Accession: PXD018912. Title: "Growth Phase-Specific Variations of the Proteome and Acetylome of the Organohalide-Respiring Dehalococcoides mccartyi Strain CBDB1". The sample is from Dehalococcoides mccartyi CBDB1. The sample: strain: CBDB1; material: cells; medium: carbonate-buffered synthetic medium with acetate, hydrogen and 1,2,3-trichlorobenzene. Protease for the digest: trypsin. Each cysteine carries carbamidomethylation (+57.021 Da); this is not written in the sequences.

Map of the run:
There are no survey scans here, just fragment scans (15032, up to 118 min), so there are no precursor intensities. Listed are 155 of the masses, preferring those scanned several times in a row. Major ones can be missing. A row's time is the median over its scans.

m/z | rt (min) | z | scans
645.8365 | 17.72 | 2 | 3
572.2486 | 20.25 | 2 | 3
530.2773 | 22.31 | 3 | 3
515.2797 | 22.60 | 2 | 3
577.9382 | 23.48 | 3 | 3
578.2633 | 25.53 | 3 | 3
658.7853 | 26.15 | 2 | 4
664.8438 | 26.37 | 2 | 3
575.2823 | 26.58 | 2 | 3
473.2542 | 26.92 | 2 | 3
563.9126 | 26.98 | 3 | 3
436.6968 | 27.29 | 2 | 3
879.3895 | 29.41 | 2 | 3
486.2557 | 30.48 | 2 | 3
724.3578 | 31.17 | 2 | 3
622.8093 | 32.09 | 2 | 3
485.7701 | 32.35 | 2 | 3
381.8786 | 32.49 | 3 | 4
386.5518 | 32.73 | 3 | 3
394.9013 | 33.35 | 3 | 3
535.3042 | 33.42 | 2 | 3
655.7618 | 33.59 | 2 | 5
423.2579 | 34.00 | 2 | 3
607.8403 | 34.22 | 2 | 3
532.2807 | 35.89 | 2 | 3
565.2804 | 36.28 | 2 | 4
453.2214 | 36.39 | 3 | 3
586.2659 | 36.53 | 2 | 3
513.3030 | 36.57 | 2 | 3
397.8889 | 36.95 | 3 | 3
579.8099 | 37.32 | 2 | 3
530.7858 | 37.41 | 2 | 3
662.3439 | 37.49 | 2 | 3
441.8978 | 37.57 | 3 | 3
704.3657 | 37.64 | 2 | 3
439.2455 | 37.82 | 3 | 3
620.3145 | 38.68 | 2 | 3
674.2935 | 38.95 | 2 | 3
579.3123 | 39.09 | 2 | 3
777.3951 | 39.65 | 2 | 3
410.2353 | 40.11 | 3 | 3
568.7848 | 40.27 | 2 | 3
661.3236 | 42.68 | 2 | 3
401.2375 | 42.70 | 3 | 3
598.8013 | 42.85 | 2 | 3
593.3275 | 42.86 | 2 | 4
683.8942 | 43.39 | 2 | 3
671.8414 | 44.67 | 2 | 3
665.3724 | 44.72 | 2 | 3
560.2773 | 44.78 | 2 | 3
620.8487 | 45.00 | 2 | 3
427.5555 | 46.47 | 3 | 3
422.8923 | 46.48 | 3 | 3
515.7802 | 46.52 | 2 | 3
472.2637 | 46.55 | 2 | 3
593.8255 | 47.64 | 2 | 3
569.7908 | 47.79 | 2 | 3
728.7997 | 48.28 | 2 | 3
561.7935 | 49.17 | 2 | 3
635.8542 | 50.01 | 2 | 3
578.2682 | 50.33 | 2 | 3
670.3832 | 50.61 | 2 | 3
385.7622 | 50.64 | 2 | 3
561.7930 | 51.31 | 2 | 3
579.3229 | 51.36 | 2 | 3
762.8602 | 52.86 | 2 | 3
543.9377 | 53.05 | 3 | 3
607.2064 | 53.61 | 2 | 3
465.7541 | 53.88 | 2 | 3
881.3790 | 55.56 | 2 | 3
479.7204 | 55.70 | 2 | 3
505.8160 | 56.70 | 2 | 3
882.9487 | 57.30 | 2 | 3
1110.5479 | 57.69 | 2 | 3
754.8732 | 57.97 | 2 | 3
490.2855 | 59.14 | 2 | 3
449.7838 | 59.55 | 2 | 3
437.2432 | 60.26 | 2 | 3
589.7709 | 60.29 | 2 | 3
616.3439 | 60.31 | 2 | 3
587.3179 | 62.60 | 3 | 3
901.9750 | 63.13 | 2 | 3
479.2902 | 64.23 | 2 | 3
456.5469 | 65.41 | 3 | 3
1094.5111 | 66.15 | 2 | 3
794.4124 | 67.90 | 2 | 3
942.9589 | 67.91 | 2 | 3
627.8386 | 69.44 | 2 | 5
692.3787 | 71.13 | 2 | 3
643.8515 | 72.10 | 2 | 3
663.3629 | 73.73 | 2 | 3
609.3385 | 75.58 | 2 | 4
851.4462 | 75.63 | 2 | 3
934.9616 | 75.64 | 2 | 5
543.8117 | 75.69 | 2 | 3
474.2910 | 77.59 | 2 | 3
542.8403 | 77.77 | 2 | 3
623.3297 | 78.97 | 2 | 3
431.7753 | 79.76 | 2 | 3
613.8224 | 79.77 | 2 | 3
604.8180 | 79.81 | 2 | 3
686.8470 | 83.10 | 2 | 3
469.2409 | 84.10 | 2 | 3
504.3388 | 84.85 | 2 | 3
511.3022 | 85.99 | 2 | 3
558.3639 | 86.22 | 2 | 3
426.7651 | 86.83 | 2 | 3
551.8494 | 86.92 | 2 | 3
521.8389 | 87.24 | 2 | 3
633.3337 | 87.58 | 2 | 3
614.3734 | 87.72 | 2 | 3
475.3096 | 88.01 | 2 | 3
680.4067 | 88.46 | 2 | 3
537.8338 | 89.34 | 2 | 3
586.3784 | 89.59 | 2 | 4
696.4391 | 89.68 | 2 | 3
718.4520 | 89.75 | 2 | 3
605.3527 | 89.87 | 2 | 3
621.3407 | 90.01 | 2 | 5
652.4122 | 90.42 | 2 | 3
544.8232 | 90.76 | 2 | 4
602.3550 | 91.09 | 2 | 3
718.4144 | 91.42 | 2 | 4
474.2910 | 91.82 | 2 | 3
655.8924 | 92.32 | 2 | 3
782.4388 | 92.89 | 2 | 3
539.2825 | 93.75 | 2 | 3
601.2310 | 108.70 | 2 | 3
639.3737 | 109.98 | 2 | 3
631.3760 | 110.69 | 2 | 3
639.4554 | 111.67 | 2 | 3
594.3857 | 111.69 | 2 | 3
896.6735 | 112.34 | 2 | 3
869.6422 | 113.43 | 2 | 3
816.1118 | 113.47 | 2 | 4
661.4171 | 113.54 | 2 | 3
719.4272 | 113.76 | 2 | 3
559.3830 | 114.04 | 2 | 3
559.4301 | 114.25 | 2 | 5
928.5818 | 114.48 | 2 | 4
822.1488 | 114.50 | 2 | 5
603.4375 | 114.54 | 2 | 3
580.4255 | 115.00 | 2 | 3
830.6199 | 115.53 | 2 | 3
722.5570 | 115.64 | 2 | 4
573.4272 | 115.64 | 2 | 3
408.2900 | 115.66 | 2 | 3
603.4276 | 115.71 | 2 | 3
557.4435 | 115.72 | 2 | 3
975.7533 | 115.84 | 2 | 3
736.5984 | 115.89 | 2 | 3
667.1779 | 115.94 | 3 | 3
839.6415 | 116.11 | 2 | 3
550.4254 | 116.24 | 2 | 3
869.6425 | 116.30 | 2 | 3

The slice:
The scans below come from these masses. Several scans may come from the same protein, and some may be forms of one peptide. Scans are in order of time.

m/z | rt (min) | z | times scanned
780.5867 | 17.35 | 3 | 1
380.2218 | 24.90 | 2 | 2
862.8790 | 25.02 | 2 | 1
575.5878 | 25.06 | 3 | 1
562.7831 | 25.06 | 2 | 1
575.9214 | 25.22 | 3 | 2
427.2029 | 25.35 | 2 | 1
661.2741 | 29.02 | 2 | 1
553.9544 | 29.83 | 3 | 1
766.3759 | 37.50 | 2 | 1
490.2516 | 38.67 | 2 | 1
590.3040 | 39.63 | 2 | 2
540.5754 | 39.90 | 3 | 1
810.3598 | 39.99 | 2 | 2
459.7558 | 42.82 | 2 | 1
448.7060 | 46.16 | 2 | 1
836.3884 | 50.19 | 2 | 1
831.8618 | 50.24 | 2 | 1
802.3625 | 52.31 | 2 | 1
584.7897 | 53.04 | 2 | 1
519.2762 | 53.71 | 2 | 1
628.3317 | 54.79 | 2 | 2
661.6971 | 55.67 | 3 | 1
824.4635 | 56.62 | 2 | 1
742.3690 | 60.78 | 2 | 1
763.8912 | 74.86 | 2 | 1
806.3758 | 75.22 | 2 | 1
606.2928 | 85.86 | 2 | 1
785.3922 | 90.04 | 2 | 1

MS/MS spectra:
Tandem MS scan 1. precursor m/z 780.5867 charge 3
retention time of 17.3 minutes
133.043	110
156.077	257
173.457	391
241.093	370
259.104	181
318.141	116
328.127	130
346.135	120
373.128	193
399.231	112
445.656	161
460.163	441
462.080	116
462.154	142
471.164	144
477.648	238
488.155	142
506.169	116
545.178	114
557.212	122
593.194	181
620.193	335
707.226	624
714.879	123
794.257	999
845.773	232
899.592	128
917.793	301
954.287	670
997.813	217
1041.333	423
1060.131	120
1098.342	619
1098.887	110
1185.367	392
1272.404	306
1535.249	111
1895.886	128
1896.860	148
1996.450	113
Top hit: (carb)-GTGSCGSGGGSCSSGSCSSCSGCH (fairly confident)
Fragment assignments: 133.043 [immonium C(cam)]; 156.077 [y1]; 241.093 [b3-H2O]; 259.104 [b3]; 318.141 [a4]; 328.127 [b4-H2O]; 346.135 [b4]; 373.128 [y3]; 460.163 [y4]; 477.648 [y8++]; 488.155 [b5-H2O]; 506.169 [b5]; 545.178 [b6-H2O]; 593.194 [y11++]; 620.193 [y5]; 707.226 [y6]; 794.257 [y7]; 845.773 [y17++]; 917.793 [y19++]; 954.287 [y8]; 997.813 [y20++]; 1041.333 [y9]; 1098.342 [y10]; 1185.367 [y11]; 1272.404 [y12]

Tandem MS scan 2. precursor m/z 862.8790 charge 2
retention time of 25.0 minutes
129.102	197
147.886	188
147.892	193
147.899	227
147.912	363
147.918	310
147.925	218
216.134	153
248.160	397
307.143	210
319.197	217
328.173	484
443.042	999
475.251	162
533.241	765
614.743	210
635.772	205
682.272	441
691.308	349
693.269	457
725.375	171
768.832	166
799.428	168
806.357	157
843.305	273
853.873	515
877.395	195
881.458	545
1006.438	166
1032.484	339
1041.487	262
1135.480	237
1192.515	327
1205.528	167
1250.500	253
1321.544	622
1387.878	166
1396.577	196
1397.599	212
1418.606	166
Top hit: STSKADEEALCPECK (confident)
Fragment assignments: 129.102 [y1-H2O]; 307.143 [y2]; 475.251 [b5]; 533.241 [y4]; 693.269 [y5]; 768.832 [y13++]; 806.357 [y6]; 853.873 [prec-H2O++]; 877.395 [y7]; 1006.438 [y8]; 1032.484 [b10]; 1135.480 [y9]; 1192.515 [b11]; 1250.500 [y10]; 1321.544 [y11]; 1418.606 [b13]

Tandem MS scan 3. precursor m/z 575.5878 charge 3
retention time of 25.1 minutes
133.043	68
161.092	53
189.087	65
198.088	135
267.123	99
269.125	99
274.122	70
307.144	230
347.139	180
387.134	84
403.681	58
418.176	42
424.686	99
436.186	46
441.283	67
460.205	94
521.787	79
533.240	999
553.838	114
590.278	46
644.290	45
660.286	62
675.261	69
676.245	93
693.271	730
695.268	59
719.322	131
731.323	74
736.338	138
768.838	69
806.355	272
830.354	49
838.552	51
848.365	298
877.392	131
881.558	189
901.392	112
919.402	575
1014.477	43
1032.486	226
The same neutral mass as scan 2, in a different charge state and at about the same time. Shared peaks include scan 2's b10, y2, y4, y5, y6, y7 and y13++.
Top hit: STSKADEEALCPECK (confident)
Fragment assignments: 133.043 [immonium C(cam)]; 161.092 [a2]; 189.087 [b2]; 267.123 [y4++]; 274.122 [LC internal]; 307.144 [y2]; 347.139 [y5++]; 387.134 [CPE internal]; 403.681 [y6++]; 418.176 [y3-H2O]; 424.686 [b8++]; 436.186 [y3]; 460.205 [b9++]; 533.240 [y4]; 590.278 [b6]; 675.261 [y5-H2O]; 676.245 [y5-NH3]; 693.271 [y5]; 719.322 [b7]; 768.838 [y13++]; 806.355 [y6]; 830.354 [b8-H2O]; 848.365 [b8]; 877.392 [y7]; 901.392 [b9-H2O]; 919.402 [b9]; 1014.477 [b10-H2O]; 1032.486 [b10]

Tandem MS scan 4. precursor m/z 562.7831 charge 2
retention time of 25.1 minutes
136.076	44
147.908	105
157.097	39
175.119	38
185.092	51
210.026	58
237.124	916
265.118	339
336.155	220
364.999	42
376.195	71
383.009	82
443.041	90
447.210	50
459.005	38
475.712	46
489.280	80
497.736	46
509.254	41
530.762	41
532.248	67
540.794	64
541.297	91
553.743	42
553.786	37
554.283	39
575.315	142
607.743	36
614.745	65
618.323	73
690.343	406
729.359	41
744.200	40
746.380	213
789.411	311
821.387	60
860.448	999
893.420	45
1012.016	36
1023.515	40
Top hit: TYAVDGQSGVK (confident)
Fragment assignments: 136.076 [immonium Y]; 157.097 [GV internal]; 237.124 [a2]; 265.118 [b2]; 336.155 [b3]; 575.315 [y6]; 690.343 [y7]; 789.411 [y8]; 860.448 [y9]; 1023.515 [y10]

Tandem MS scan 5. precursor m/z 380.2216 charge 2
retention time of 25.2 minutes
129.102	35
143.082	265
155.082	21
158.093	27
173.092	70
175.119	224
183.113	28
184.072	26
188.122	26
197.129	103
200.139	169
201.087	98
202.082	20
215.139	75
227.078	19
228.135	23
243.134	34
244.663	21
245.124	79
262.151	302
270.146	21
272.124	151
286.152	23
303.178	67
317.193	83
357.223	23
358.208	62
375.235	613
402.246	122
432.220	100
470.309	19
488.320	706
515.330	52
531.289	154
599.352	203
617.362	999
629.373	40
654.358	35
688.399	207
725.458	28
Top hit: AAEILSR (confident)
Fragment assignments: 143.082 [b2]; 158.093 [y1-NH3]; 173.092 [AE-CO internal]; 175.119 [y1]; 201.087 [AE internal]; 215.139 [EI-CO internal]; 243.134 [EI internal]; 244.663 [y4++]; 245.124 [y2-NH3]; 262.151 [y2]; 272.124 [b3]; 357.223 [y3-H2O]; 358.208 [y3-NH3]; 375.235 [y3]; 470.309 [y4-H2O]; 488.320 [y4]; 599.352 [y5-H2O]; 617.362 [y5]; 688.399 [y6]

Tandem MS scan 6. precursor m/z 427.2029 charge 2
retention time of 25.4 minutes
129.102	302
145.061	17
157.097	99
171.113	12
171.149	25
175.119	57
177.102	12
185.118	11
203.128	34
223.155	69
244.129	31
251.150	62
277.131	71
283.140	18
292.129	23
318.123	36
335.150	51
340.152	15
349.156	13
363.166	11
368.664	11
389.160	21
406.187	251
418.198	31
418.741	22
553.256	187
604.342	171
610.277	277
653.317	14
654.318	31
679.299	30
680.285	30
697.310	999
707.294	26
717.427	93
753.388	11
Top hit: GVSGFACR (confident)
Fragment assignments: 129.102 [a2]; 145.061 [SG internal]; 157.097 [b2]; 175.119 [y1]; 244.129 [b3]; 277.131 [y4++]; 283.140 [b4-H2O]; 292.129 [SGF internal]; 318.123 [y2-NH3]; 335.150 [y2]; 340.152 [y6-H2O++]; 349.156 [y6++]; 363.166 [SGFA internal]; 389.160 [y3-NH3]; 406.187 [y3]; 418.198 [prec-H2O++]; 553.256 [y4]; 610.277 [y5]; 680.285 [y6-NH3]; 697.310 [y6]

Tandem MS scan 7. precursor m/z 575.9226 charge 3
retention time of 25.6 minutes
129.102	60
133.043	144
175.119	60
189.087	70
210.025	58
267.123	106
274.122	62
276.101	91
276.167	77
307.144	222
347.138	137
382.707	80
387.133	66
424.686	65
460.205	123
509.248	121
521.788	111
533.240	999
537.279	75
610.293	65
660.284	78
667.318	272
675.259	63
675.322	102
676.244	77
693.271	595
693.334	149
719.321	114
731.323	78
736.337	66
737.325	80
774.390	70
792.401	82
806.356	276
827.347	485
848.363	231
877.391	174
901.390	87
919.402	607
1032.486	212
Top hit: STSKADEEALCPECK with an M+1 precursor (confident)
Fragment assignments: 129.102 [y1-H2O]; 133.043 [immonium C(cam)]; 189.087 [b2]; 267.123 [y4++]; 274.122 [LC internal]; 307.144 [y2]; 347.138 [y5++]; 387.133 [CPE internal]; 424.686 [b8++]; 460.205 [b9++]; 533.240 [y4]; 675.259 [y5-H2O]; 676.244 [y5-NH3]; 693.271 [y5]; 719.321 [b7]; 806.356 [y6]; 848.363 [b8]; 877.391 [y7]; 901.390 [b9-H2O]; 919.402 [b9]; 1032.486 [b10]

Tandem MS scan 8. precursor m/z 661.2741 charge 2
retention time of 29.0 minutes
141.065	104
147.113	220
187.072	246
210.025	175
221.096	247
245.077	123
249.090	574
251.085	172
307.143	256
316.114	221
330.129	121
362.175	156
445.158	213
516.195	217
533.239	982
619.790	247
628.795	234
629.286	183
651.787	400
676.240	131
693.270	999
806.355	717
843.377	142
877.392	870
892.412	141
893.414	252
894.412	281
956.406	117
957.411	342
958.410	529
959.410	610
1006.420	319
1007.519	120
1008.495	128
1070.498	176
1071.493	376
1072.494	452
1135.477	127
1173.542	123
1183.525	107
Against scan 3, this peptide measures about 403.21 Da lighter. Recurring here: that scan's y2, y4, y5, y6 and y7. Shifted by that mass: scan 3's b6 to 187.072 (b2 here), b7 to 316.114 (b3 here), b8 to 445.158 (b4 here), b9 to 516.195 (b5 here).
Top hit: ADEEALCPECK (confident)
Fragment assignments: 147.113 [y1]; 187.072 [b2]; 245.077 [DE internal]; 307.143 [y2]; 316.114 [b3]; 330.129 [EEA internal]; 445.158 [b4]; 516.195 [b5]; 533.239 [y4]; 676.240 [y5-NH3]; 693.270 [y5]; 806.355 [y6]; 877.392 [y7]; 1135.477 [y9]

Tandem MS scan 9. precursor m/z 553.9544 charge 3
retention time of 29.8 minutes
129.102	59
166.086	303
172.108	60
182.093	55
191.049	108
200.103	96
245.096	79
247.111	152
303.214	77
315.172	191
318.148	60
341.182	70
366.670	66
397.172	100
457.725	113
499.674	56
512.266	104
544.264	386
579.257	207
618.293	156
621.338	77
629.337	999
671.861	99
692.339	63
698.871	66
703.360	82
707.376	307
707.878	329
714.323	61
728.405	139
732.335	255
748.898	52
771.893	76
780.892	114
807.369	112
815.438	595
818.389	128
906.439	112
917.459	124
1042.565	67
Top hit: VM(ox)ATAQNISVPNDRK (confident)
Fragment assignments: 129.102 [y1-H2O]; 247.111 [b2]; 303.214 [y2]; 315.172 [y5++]; 318.148 [b3]; 618.293 [b6]; 621.338 [y11++]; 629.337 [y5]; 671.861 [y12++]; 707.376 [y13++]; 707.878 [y13++ iso1]; 714.323 [b7-H2O]; 728.405 [y6]; 732.335 [b7]; 748.898 [y14-CH4SO++]; 771.893 [y14-H2O++]; 780.892 [y14++]; 815.438 [y7]; 1042.565 [y9]
Likely also present: QAVDLAM(ox)EGR, charge 2, m/z 553.27; its peaks: 200.103 [b2]; 579.257 [y5]; 692.339 [y6]; 807.369 [y7]; 906.439 [y8]

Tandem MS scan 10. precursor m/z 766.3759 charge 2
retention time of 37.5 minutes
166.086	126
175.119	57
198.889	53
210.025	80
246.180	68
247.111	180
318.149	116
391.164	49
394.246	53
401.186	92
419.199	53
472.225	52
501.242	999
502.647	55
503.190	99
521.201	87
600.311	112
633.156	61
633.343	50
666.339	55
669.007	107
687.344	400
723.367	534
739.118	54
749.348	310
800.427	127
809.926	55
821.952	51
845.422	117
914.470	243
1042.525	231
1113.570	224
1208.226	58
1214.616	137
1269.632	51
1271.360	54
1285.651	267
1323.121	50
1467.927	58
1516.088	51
Relative to scan 9, this peptide measures about 128.10 Da lighter. Recurring here: scan 9's b2 and b3. Shifted by that mass: that scan's y5 to 501.242 (y4 here), y6 to 600.311 (y5 here), y7 to 687.344 (y6 here), y9 to 914.470 (y8 here).
Top hit: VM(ox)ATAQNISVPNDR (fairly confident)
Fragment assignments: 175.119 [y1]; 247.111 [b2]; 318.149 [b3]; 391.164 [M(ox)ATA internal]; 401.186 [b4-H2O]; 419.199 [b4]; 472.225 [b5-H2O]; 501.242 [y4]; 600.311 [y5]; 687.344 [y6]; 800.427 [y7]; 845.422 [b8]; 914.470 [y8]; 1042.525 [y9]; 1113.570 [y10]; 1214.616 [y11]; 1285.651 [y12]

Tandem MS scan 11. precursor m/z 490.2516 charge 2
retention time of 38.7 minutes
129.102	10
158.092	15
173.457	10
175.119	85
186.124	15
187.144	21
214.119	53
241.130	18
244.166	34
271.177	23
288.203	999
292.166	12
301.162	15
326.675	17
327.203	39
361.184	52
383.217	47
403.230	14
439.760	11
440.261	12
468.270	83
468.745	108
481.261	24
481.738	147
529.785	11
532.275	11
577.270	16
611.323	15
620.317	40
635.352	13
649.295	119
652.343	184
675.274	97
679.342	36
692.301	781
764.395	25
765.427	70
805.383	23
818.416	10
Top hit: (carb)-TRFEDIR (fairly confident)
Fragment assignments: 158.092 [y1-NH3]; 175.119 [y1]; 271.177 [y2-NH3]; 288.203 [y2]; 301.162 [b2]; 403.230 [y3]; 481.738 [prec-NH3++]; 532.275 [y4]; 577.270 [b4]; 675.274 [b5-NH3]; 679.342 [y5]; 692.301 [b5]; 805.383 [b6]; 818.416 [y6-NH3]

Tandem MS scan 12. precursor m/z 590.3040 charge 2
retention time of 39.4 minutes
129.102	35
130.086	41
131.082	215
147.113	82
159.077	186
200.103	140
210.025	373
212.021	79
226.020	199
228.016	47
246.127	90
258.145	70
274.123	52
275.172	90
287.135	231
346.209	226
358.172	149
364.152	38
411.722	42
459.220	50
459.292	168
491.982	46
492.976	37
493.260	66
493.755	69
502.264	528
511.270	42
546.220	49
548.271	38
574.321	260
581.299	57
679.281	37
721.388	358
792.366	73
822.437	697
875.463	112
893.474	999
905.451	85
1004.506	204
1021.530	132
Top hit: SAQATFDIAQK (confident)
Fragment assignments: 129.102 [y1-H2O]; 130.086 [y1-NH3]; 131.082 [a2]; 147.113 [y1]; 159.077 [b2]; 200.103 [AQ internal]; 258.145 [y2-NH3]; 275.172 [y2]; 287.135 [b3]; 346.209 [y3]; 358.172 [b4]; 364.152 [TFD internal]; 411.722 [y7++]; 459.220 [b5]; 459.292 [y4]; 502.264 [y9-H2O++]; 511.270 [y9++]; 574.321 [y5]; 581.299 [prec-H2O++]; 721.388 [y6]; 822.437 [y7]; 875.463 [y8-H2O]; 893.474 [y8]; 1004.506 [y9-NH3]; 1021.530 [y9]

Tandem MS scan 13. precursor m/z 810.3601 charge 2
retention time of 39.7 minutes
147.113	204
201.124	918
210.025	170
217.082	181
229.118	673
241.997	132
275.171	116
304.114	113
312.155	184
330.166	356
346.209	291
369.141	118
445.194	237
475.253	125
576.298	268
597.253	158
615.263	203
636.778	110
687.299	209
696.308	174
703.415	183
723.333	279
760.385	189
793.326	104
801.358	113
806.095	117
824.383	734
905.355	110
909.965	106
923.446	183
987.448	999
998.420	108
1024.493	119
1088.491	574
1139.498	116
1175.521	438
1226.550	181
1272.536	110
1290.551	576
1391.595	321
Top hit: DLTDSTYTM(ox)TEAQK (confident)
Fragment assignments: 147.113 [y1]; 201.124 [a2]; 217.082 [TD internal]; 229.118 [b2]; 275.171 [y2]; 304.114 [TDS internal]; 312.155 [b3-H2O]; 330.166 [b3]; 346.209 [y3]; 445.194 [b4]; 475.253 [y4]; 576.298 [y5]; 615.263 [b6-H2O]; 636.778 [y11-H2O++]; 687.299 [y12-H2O++]; 696.308 [y12++]; 723.333 [y6]; 760.385 [y7-CH4SO]; 801.358 [prec-H2O++]; 824.383 [y7]; 923.446 [y8-CH4SO]; 987.448 [y8]; 1024.493 [y9-CH4SO]; 1088.491 [y9]; 1175.521 [y10]; 1226.550 [y11-CH4SO]; 1272.536 [y11-H2O]; 1290.551 [y11]; 1391.595 [y12]

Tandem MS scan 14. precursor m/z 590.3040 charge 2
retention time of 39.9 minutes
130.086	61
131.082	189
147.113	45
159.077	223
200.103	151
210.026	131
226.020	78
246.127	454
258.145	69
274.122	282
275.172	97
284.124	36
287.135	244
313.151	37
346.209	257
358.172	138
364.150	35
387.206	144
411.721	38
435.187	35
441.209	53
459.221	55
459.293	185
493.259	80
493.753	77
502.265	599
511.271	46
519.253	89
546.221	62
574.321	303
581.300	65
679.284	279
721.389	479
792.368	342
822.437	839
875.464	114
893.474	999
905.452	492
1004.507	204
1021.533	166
Same precursor as scan 12. The peaks in common include that scan's y4, y5, y6, y7, y7++, y8, y9 and y9++.
Top hit: SAQATFDIAQK (confident)
Fragment assignments: 130.086 [y1-NH3]; 131.082 [a2]; 147.113 [y1]; 159.077 [b2]; 200.103 [AQ internal]; 258.145 [y2-NH3]; 275.172 [y2]; 287.135 [b3]; 346.209 [y3]; 358.172 [b4]; 364.150 [TFD internal]; 411.721 [y7++]; 435.187 [ATFD internal]; 441.209 [b5-H2O]; 459.221 [b5]; 459.293 [y4]; 502.265 [y9-H2O++]; 511.271 [y9++]; 574.321 [y5]; 581.300 [prec-H2O++]; 721.389 [y6]; 822.437 [y7]; 875.464 [y8-H2O]; 893.474 [y8]; 1004.507 [y9-NH3]; 1021.533 [y9]

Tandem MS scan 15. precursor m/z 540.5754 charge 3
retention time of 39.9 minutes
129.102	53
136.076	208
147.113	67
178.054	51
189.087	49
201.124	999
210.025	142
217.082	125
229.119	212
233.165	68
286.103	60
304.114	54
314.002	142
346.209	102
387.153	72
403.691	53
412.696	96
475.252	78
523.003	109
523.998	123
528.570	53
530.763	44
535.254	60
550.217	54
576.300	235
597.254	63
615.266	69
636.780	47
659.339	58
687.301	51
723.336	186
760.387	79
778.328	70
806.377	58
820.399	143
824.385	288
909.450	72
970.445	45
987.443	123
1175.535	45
Same neutral mass as scan 13, at another charge and at about the same time. Shared peaks include that scan's y1, y3, y4, y5, y6, y7, y8 and y10.
Top hit: DLTDSTYTM(ox)TEAQK (confident)
Fragment assignments: 129.102 [y1-H2O]; 136.076 [immonium Y]; 147.113 [y1]; 189.087 [ST internal]; 201.124 [a2]; 217.082 [TD internal]; 229.119 [b2]; 286.103 [TDS-H2O internal]; 304.114 [TDS internal]; 346.209 [y3]; 403.691 [y7-H2O++]; 412.696 [y7++]; 475.252 [y4]; 576.300 [y5]; 615.266 [b6-H2O]; 636.780 [y11-H2O++]; 659.339 [y6-CH4SO]; 687.301 [y12-H2O++]; 723.336 [y6]; 760.387 [y7-CH4SO]; 778.328 [b7-H2O]; 806.377 [y7-H2O]; 824.385 [y7]; 987.443 [y8]; 1175.535 [y10]

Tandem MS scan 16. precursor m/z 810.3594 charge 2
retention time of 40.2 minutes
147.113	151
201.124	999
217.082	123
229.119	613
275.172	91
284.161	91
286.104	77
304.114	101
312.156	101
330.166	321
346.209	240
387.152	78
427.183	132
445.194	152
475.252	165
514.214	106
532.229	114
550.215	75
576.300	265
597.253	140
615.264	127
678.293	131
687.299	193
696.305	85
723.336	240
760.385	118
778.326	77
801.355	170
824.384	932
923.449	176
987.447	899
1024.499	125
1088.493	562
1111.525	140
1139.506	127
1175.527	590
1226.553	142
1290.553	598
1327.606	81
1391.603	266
The same neutral mass as scan 15, at another charge and at about the same time. The peaks in common include that scan's y1, y3, y4, y5, y6, y7, y8 and y10.
Top hit: DLTDSTYTM(ox)TEAQK (confident)
Fragment assignments: 147.113 [y1]; 201.124 [a2]; 217.082 [TD internal]; 229.119 [b2]; 275.172 [y2]; 286.104 [TDS-H2O internal]; 304.114 [TDS internal]; 312.156 [b3-H2O]; 330.166 [b3]; 346.209 [y3]; 427.183 [b4-H2O]; 445.194 [b4]; 475.252 [y4]; 514.214 [b5-H2O]; 532.229 [b5]; 576.300 [y5]; 615.264 [b6-H2O]; 687.299 [y12-H2O++]; 696.305 [y12++]; 723.336 [y6]; 760.385 [y7-CH4SO]; 778.326 [b7-H2O]; 801.355 [prec-H2O++]; 824.384 [y7]; 923.449 [y8-CH4SO]; 987.447 [y8]; 1024.499 [y9-CH4SO]; 1088.493 [y9]; 1111.525 [y10-CH4SO]; 1175.527 [y10]; 1226.553 [y11-CH4SO]; 1290.553 [y11]; 1327.606 [y12-CH4SO]; 1391.603 [y12]

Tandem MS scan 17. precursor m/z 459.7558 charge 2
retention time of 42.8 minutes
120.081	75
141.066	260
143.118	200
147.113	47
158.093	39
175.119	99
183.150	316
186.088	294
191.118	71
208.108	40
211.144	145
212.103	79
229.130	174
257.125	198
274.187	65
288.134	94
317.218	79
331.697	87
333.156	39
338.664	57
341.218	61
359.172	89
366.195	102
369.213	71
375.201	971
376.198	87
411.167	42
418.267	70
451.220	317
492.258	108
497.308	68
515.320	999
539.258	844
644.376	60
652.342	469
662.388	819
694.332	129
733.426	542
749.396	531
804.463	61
Top hit: GGAAFPTGLK (confident)
Fragment assignments: 120.081 [immonium F]; 147.113 [y1]; 158.093 [a3]; 186.088 [b3]; 229.130 [a4]; 257.125 [b4]; 317.218 [y3]; 331.697 [y6++]; 369.213 [PTGL internal]; 418.267 [y4]; 497.308 [y5-H2O]; 515.320 [y5]; 644.376 [y6-H2O]; 662.388 [y6]; 733.426 [y7]; 804.463 [y8]

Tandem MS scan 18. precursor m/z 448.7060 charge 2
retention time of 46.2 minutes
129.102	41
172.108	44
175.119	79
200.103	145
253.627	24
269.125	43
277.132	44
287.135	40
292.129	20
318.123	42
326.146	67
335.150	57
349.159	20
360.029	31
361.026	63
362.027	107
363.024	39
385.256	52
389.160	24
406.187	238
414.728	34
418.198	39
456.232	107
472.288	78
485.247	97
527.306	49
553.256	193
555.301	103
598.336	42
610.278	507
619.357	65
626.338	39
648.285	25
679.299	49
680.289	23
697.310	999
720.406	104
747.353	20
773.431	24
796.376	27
Relative to scan 6, this peptide measures about 43.01 Da heavier. Shared peaks include scan 6's y1, y2, y3, y4, y4++, y5, y6 and y6++. Moved by the same mass: scan 6's b2 to 200.103, b3 to 287.135.
Top hit: (carb)-GVSGFACR (fairly confident)
Fragment assignments: 172.108 [a2]; 175.119 [y1]; 200.103 [b2]; 269.125 [b3-H2O]; 277.132 [y4++]; 287.135 [b3]; 292.129 [SGF internal]; 318.123 [y2-NH3]; 326.146 [b4-H2O]; 335.150 [y2]; 349.159 [y6++]; 389.160 [y3-NH3]; 406.187 [y3]; 553.256 [y4]; 610.278 [y5]; 679.299 [y6-H2O]; 680.289 [y6-NH3]; 697.310 [y6]; 796.376 [y7]

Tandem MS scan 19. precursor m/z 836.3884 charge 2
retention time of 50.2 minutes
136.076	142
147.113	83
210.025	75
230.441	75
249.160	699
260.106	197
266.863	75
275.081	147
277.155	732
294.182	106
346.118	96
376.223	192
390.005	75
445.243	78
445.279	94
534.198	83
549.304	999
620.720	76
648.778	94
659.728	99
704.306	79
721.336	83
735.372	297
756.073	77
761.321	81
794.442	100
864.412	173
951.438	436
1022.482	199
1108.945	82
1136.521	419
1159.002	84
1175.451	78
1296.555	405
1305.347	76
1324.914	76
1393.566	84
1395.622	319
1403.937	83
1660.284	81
Top hit: YIVCNASEGEPGTFK (confident)
Fragment assignments: 136.076 [immonium Y]; 147.113 [y1]; 249.160 [a2]; 260.106 [VC internal]; 275.081 [CN internal]; 277.155 [b2]; 294.182 [y2]; 346.118 [CNA internal]; 376.223 [b3]; 549.304 [y5]; 648.778 [y12++]; 704.306 [b6-NH3]; 721.336 [b6]; 735.372 [y7]; 864.412 [y8]; 951.438 [y9]; 1022.482 [y10]; 1136.521 [y11]; 1296.555 [y12]; 1395.622 [y13]

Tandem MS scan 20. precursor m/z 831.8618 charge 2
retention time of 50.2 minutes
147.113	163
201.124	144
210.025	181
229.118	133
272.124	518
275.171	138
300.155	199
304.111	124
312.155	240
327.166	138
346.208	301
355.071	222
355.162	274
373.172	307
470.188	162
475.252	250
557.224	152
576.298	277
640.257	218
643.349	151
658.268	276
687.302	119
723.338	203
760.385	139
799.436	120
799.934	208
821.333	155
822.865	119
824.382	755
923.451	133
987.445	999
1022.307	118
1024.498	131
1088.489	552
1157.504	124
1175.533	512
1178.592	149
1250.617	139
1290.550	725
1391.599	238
Relative to scan 13, the neutral mass is about 43.00 Da heavier. Shared peaks include that scan's y5, y6, y7, y8, y9, y10, y11 and y12. Shifted by that mass: that scan's b2 to 272.124, b3 to 373.172.
Top hit: (carb)-DLTDSTYTM(ox)TEAQK (fairly confident)
Fragment assignments: 147.113 [y1]; 272.124 [b2]; 275.171 [y2]; 304.111 [TDS internal]; 346.208 [y3]; 355.162 [b3-H2O]; 373.172 [b3]; 470.188 [b4-H2O]; 475.252 [y4]; 557.224 [b5-H2O]; 576.298 [y5]; 658.268 [b6-H2O]; 687.302 [y12-H2O++]; 723.338 [y6]; 760.385 [y7-CH4SO]; 821.333 [b7-H2O]; 824.382 [y7]; 923.451 [y8-CH4SO]; 987.445 [y8]; 1024.498 [y9-CH4SO]; 1088.489 [y9]; 1157.504 [y10-H2O]; 1175.533 [y10]; 1290.550 [y11]; 1391.599 [y12]

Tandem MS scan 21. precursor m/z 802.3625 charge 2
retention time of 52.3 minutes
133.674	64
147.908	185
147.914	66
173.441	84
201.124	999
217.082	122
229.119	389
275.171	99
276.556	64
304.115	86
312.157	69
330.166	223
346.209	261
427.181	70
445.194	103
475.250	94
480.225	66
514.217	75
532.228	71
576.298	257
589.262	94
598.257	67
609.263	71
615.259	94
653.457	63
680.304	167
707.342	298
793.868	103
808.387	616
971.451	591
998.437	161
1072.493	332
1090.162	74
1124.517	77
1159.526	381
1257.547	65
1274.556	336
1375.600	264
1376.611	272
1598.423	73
Compared with scan 16, this peptide measures about 15.99 Da lighter. Shared peaks include that scan's b2, b3, b4, b5, y2, y3, y4 and y5. Shifted by that mass: that scan's y6 to 707.342, y7 to 808.387, y8 to 971.451, y9 to 1072.493, y10 to 1159.526.
Top hit: DLTDSTYTMTEAQK (confident)
Fragment assignments: 201.124 [a2]; 217.082 [TD internal]; 229.119 [b2]; 275.171 [y2]; 304.115 [TDS internal]; 312.157 [b3-H2O]; 330.166 [b3]; 346.209 [y3]; 427.181 [b4-H2O]; 445.194 [b4]; 475.250 [y4]; 514.217 [b5-H2O]; 532.228 [b5]; 576.298 [y5]; 615.259 [b6-H2O]; 707.342 [y6]; 808.387 [y7]; 971.451 [y8]; 1072.493 [y9]; 1159.526 [y10]; 1257.547 [y11-NH3]; 1274.556 [y11]; 1375.600 [y12]; 1376.611 [y12 iso1]

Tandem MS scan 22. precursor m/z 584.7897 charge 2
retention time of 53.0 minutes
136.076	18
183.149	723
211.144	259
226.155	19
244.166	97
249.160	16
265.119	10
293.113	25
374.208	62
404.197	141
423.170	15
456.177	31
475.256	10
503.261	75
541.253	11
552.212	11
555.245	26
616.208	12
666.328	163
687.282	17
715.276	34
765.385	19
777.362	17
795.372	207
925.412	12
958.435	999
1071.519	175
Top hit: PIYEYVCPK (confident)
Fragment assignments: 136.076 [immonium Y]; 183.149 [a2]; 211.144 [b2]; 226.155 [y2-H2O]; 244.166 [y2]; 265.119 [YE-CO internal]; 293.113 [YE internal]; 374.208 [b3]; 404.197 [y3]; 423.170 [YVC internal]; 456.177 [YEY internal]; 503.261 [y4]; 552.212 [EYVC internal]; 555.245 [YEYV internal]; 666.328 [y5]; 765.385 [b6]; 777.362 [y6-H2O]; 795.372 [y6]; 925.412 [b7]; 958.435 [y7]; 1071.519 [y8]

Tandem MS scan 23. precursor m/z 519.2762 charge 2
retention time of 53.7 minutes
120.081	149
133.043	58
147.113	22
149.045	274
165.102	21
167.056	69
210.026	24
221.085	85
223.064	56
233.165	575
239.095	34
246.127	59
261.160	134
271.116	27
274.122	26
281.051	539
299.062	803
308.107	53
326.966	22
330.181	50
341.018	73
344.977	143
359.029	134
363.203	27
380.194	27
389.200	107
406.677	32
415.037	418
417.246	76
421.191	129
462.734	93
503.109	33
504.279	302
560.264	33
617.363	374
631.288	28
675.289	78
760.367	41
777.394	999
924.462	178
Top hit: LFCLSGNVK (confident)
Fragment assignments: 120.081 [immonium F]; 133.043 [immonium C(cam)]; 147.113 [y1]; 233.165 [a2]; 246.127 [CL-CO internal]; 261.160 [b2]; 274.122 [CL internal]; 308.107 [FC internal]; 380.194 [y7-H2O++]; 389.200 [y7++]; 417.246 [y4]; 421.191 [b3]; 462.734 [y8++]; 504.279 [y5]; 617.363 [y6]; 760.367 [y7-NH3]; 777.394 [y7]; 924.462 [y8]

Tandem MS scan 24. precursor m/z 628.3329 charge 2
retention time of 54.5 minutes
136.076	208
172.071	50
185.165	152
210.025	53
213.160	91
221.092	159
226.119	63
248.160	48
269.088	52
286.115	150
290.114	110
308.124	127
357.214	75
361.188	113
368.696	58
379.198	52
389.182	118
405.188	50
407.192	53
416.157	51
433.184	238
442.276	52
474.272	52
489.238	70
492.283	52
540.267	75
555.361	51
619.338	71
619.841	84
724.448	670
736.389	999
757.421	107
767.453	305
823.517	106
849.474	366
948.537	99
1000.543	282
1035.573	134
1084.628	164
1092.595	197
Top hit: YGSVLPVYETK (confident)
Fragment assignments: 136.076 [immonium Y]; 185.165 [VL-CO internal]; 213.160 [VL internal]; 221.092 [b2]; 248.160 [y2]; 290.114 [b3-H2O]; 308.124 [b3]; 357.214 [GSVL internal]; 368.696 [y6++]; 379.198 [a4]; 389.182 [b4-H2O]; 407.192 [b4]; 489.238 [PVYE internal]; 540.267 [y4]; 736.389 [y6]; 849.474 [y7]; 948.537 [y8]; 1035.573 [y9]; 1092.595 [y10]

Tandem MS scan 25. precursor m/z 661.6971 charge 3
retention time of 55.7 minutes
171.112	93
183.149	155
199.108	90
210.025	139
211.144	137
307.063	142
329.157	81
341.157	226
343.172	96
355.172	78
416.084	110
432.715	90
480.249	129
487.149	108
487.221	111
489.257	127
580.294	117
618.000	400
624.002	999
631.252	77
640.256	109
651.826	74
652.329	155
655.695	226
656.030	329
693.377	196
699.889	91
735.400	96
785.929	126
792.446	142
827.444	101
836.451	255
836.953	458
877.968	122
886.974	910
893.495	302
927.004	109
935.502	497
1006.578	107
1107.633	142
Top hit: IPTTTAGPHTITVISGTTSK (confident)
Fragment assignments: 171.112 [PT-CO internal]; 183.149 [a2]; 199.108 [PT internal]; 211.144 [b2]; 480.249 [b10-H2O++]; 489.257 [b10++]; 580.294 [y6]; 624.002 [y19+++]; 655.695 [prec-H2O+++]; 656.030 [prec-H2O+++ iso1]; 693.377 [y7]; 699.889 [y14++]; 735.400 [y15++]; 785.929 [y16++]; 792.446 [y8]; 827.444 [y17-H2O++]; 836.451 [y17++]; 836.953 [y17++ iso1]; 877.968 [y18-H2O++]; 886.974 [y18++]; 893.495 [y9]; 935.502 [y19++]; 1006.578 [y10]; 1107.633 [y11]

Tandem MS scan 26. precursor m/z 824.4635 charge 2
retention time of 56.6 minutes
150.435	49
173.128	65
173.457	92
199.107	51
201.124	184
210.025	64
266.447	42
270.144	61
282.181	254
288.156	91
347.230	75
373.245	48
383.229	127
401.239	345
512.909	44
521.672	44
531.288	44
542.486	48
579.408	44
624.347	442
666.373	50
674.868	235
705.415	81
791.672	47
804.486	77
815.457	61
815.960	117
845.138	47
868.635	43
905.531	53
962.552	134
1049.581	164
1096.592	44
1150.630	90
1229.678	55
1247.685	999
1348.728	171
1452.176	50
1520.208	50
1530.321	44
Top hit: ISVTPTSGTVGTSITVK (confident)
Fragment assignments: 173.128 [a2]; 199.107 [TP internal]; 201.124 [b2]; 270.144 [SVT-H2O internal]; 282.181 [b3-H2O]; 288.156 [SVT internal]; 347.230 [y3]; 373.245 [a4]; 383.229 [b4-H2O]; 401.239 [b4]; 624.347 [y13++]; 674.868 [y14++]; 705.415 [y7]; 804.486 [y8]; 815.457 [prec-H2O++]; 815.960 [prec-H2O++ iso1]; 905.531 [y9]; 962.552 [y10]; 1049.581 [y11]; 1150.630 [y12]; 1229.678 [y13-H2O]; 1247.685 [y13]; 1348.728 [y14]

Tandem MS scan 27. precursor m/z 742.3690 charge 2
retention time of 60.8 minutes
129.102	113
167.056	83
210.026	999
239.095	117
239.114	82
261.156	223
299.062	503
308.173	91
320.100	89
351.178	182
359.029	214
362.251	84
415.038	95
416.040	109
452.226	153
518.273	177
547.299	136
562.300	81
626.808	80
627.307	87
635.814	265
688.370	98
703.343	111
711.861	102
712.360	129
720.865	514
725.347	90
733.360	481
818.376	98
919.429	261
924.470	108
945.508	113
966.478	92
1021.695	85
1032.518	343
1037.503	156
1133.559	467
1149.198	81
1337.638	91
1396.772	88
Top hit: (carb)-GIHTLTANDAWNK (leaning)
Fragment assignments: 129.102 [y1-H2O]; 239.114 [HT internal]; 261.156 [y2]; 351.178 [b3]; 452.226 [b4]; 518.273 [y4]; 547.299 [b5-H2O]; 626.808 [y11-H2O++]; 627.307 [y11-NH3++]; 635.814 [y11++]; 733.360 [prec-H2O++]; 818.376 [y7]; 919.429 [y8]; 1032.518 [y9]; 1037.503 [b10]; 1133.559 [y10]; 1337.638 [b12]

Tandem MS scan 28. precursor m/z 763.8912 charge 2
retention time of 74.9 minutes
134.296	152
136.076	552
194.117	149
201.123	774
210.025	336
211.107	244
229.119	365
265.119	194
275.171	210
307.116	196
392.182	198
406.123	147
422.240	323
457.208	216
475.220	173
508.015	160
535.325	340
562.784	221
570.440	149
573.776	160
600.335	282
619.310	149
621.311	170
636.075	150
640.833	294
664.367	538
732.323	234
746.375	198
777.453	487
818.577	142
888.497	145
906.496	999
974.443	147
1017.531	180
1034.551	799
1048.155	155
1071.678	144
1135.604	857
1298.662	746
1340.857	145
Top hit: EVYTQEIELFQK (confident)
Fragment assignments: 136.076 [immonium Y]; 201.123 [a2]; 211.107 [b2-H2O]; 229.119 [b2]; 265.119 [YT internal]; 275.171 [y2]; 392.182 [b3]; 422.240 [y3]; 475.220 [b4-H2O]; 535.325 [y4]; 640.833 [y10-H2O++]; 664.367 [y5]; 732.323 [b6-H2O]; 777.453 [y6]; 906.496 [y7]; 974.443 [b8-H2O]; 1017.531 [y8-NH3]; 1034.551 [y8]; 1135.604 [y9]; 1298.662 [y10]

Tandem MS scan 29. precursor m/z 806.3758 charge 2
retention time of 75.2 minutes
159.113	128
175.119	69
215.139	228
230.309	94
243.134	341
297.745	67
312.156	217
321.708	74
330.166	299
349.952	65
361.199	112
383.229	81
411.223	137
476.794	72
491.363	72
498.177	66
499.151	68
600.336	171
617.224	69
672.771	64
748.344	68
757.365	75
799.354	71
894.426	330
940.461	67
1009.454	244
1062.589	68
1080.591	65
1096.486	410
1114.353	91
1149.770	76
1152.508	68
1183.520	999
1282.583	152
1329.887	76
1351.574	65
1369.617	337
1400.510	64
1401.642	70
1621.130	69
Top hit: LESVSSDSPYWWR (confident)
Fragment assignments: 175.119 [y1]; 215.139 [a2]; 243.134 [b2]; 312.156 [b3-H2O]; 330.166 [b3]; 361.199 [y2]; 411.223 [b4-H2O]; 894.426 [y6]; 1009.454 [y7]; 1096.486 [y8]; 1183.520 [y9]; 1282.583 [y10]; 1369.617 [y11]

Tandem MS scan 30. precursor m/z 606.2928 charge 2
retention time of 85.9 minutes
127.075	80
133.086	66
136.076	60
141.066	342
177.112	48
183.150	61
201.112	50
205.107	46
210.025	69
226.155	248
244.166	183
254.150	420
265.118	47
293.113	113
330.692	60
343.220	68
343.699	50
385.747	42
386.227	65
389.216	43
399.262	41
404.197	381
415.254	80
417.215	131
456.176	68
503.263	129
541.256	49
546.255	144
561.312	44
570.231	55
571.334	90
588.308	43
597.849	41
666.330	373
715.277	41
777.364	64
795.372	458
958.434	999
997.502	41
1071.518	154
Against scan 22, this peptide measures about 43.01 Da heavier. Shared peaks include scan 22's y2, y3, y4, y5, y6, y7 and y8. Shifted by that mass: scan 22's b2 to 254.150, b3 to 417.215.
Top hit: (carb)-PIYEYVCPK (fairly confident)
Fragment assignments: 136.076 [immonium Y]; 141.066 [b1]; 226.155 [a2]; 244.166 [y2]; 254.150 [b2]; 265.118 [YE-CO internal]; 293.113 [YE internal]; 389.216 [a3]; 404.197 [y3]; 417.215 [b3]; 456.176 [YEY internal]; 503.263 [y4]; 546.255 [b4]; 666.330 [y5]; 777.364 [y6-H2O]; 795.372 [y6]; 958.434 [y7]; 1071.518 [y8]

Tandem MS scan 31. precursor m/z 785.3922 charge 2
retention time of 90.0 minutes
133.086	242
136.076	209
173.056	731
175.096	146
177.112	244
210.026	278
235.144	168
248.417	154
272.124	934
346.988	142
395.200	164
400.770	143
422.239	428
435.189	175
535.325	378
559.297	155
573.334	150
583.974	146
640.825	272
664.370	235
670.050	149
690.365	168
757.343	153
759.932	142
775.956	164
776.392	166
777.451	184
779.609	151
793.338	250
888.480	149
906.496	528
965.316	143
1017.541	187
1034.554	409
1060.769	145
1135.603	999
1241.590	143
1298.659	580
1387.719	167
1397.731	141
Against scan 28, the neutral mass is about 43.00 Da heavier. Shared peaks include scan 28's y3, y4, y5, y6, y7, y8, y9 and y10. Moved by the same mass: scan 28's b2 to 272.124, b3 to 435.189.
Top hit: (carb)-EVYTQEIELFQK (fairly confident)
Fragment assignments: 136.076 [immonium Y]; 173.056 [b1]; 272.124 [b2]; 422.239 [y3]; 435.189 [b3]; 535.325 [y4]; 559.297 [y9-H2O++]; 640.825 [y10-H2O++]; 664.370 [y5]; 690.365 [y11-H2O++]; 776.392 [prec-H2O++]; 777.451 [y6]; 793.338 [b6]; 888.480 [y7-H2O]; 906.496 [y7]; 1034.554 [y8]; 1135.603 [y9]; 1298.659 [y10]; 1397.731 [y11]

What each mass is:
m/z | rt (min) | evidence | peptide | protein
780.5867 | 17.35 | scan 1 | (carb)-GTGSCGSGGGSCSSGSCSSCSGCH | Putative regulatory protein FmdB zinc ribbon domain-containing protein (A0A916KN41)
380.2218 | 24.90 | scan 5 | AAEILSR | Putative [Fe] hydrogenase, HymB subunit (A0A142V7Z7)
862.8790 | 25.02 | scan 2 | STSKADEEALCPECK | Putative regulatory protein FmdB zinc ribbon domain-containing protein (A0A916KN41)
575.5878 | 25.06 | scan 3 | STSKADEEALCPECK | Putative regulatory protein FmdB zinc ribbon domain-containing protein (A0A916KN41)
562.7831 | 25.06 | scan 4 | TYAVDGQSGVK | ftsA
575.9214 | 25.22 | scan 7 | STSKADEEALCPECK with an M+1 precursor | Putative regulatory protein FmdB zinc ribbon domain-containing protein (A0A916KN41)
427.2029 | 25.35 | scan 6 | GVSGFACR | Putative regulatory protein FmdB zinc ribbon domain-containing protein (A0A916KN41)
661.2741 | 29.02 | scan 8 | ADEEALCPECK | Putative regulatory protein FmdB zinc ribbon domain-containing protein (A0A916KN41)
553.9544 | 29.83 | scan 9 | VM(ox)ATAQNISVPNDRK | ftsA
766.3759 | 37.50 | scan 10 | VM(ox)ATAQNISVPNDR | ftsA
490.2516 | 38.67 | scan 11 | (carb)-TRFEDIR | Putative regulatory protein FmdB zinc ribbon domain-containing protein (A0A916KN41)
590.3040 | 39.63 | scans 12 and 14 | SAQATFDIAQK | cbdbA294
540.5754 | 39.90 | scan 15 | DLTDSTYTM(ox)TEAQK | cbdbA294
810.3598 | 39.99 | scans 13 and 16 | DLTDSTYTM(ox)TEAQK | cbdbA294
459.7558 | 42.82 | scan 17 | GGAAFPTGLK | Putative [Fe] hydrogenase, HymB subunit (A0A142V7Z7)
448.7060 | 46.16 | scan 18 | (carb)-GVSGFACR | Putative regulatory protein FmdB zinc ribbon domain-containing protein (A0A916KN41)
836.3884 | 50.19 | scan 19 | YIVCNASEGEPGTFK | Putative [Fe] hydrogenase, HymB subunit (A0A142V7Z7)
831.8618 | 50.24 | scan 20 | (carb)-DLTDSTYTM(ox)TEAQK | cbdbA294
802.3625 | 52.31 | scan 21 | DLTDSTYTMTEAQK | cbdbA294
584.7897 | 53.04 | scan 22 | PIYEYVCPK | Putative regulatory protein FmdB zinc ribbon domain-containing protein (A0A916KN41)
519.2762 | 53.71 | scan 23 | LFCLSGNVK | Putative [Fe] hydrogenase, HymB subunit (A0A142V7Z7)
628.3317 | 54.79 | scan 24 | YGSVLPVYETK | ftsA
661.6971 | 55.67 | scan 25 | IPTTTAGPHTITVISGTTSK | cbdbA294
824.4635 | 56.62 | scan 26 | ISVTPTSGTVGTSITVK | cbdbA294
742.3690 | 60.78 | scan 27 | (carb)-GIHTLTANDAWNK (uncertain) | cbdbA294, if the peptide is right
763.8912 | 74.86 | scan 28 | EVYTQEIELFQK | Putative [Fe] hydrogenase, HymB subunit (A0A142V7Z7)
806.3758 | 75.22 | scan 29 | LESVSSDSPYWWR | cbdbA294
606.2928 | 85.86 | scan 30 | (carb)-PIYEYVCPK | Putative regulatory protein FmdB zinc ribbon domain-containing protein (A0A916KN41)
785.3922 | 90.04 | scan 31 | (carb)-EVYTQEIELFQK | Putative [Fe] hydrogenase, HymB subunit (A0A142V7Z7)

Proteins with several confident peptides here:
- Scans 1, 2, 3, 6, 7, 8, 11, 18, 22 and 30: 6 peptides of Putative regulatory protein FmdB zinc ribbon domain-containing protein (cbdbA1440, A0A916KN41). These scans cover residues 2-10, 13-34 and 40-71 of its 71 residues.
- Scans 4, 9, 10 and 24: 4 peptides of Cell division protein FtsA (ftsA, A0A916P3H7). These scans cover residues 110-124, 132-142 and 259-269 of its 408 residues.
- Scans 5, 17, 19, 23, 28 and 31: 5 peptides of Putative [Fe] hydrogenase, HymB subunit (C1G87_0198, A0A142V7Z7). These scans cover residues 55-64, 77-91, 125-136, 240-248 and 350-356 of its 417 residues.
- Scans 12, 13, 14, 15, 16, 20, 21, 25, 26 and 29: 5 peptides of IPT/TIG domain-containing protein (cbdbA294, A0A916KLT9). These scans cover residues 272-299, 422-441 and 504-530 of its 587 residues. Scan 27 may belong here too.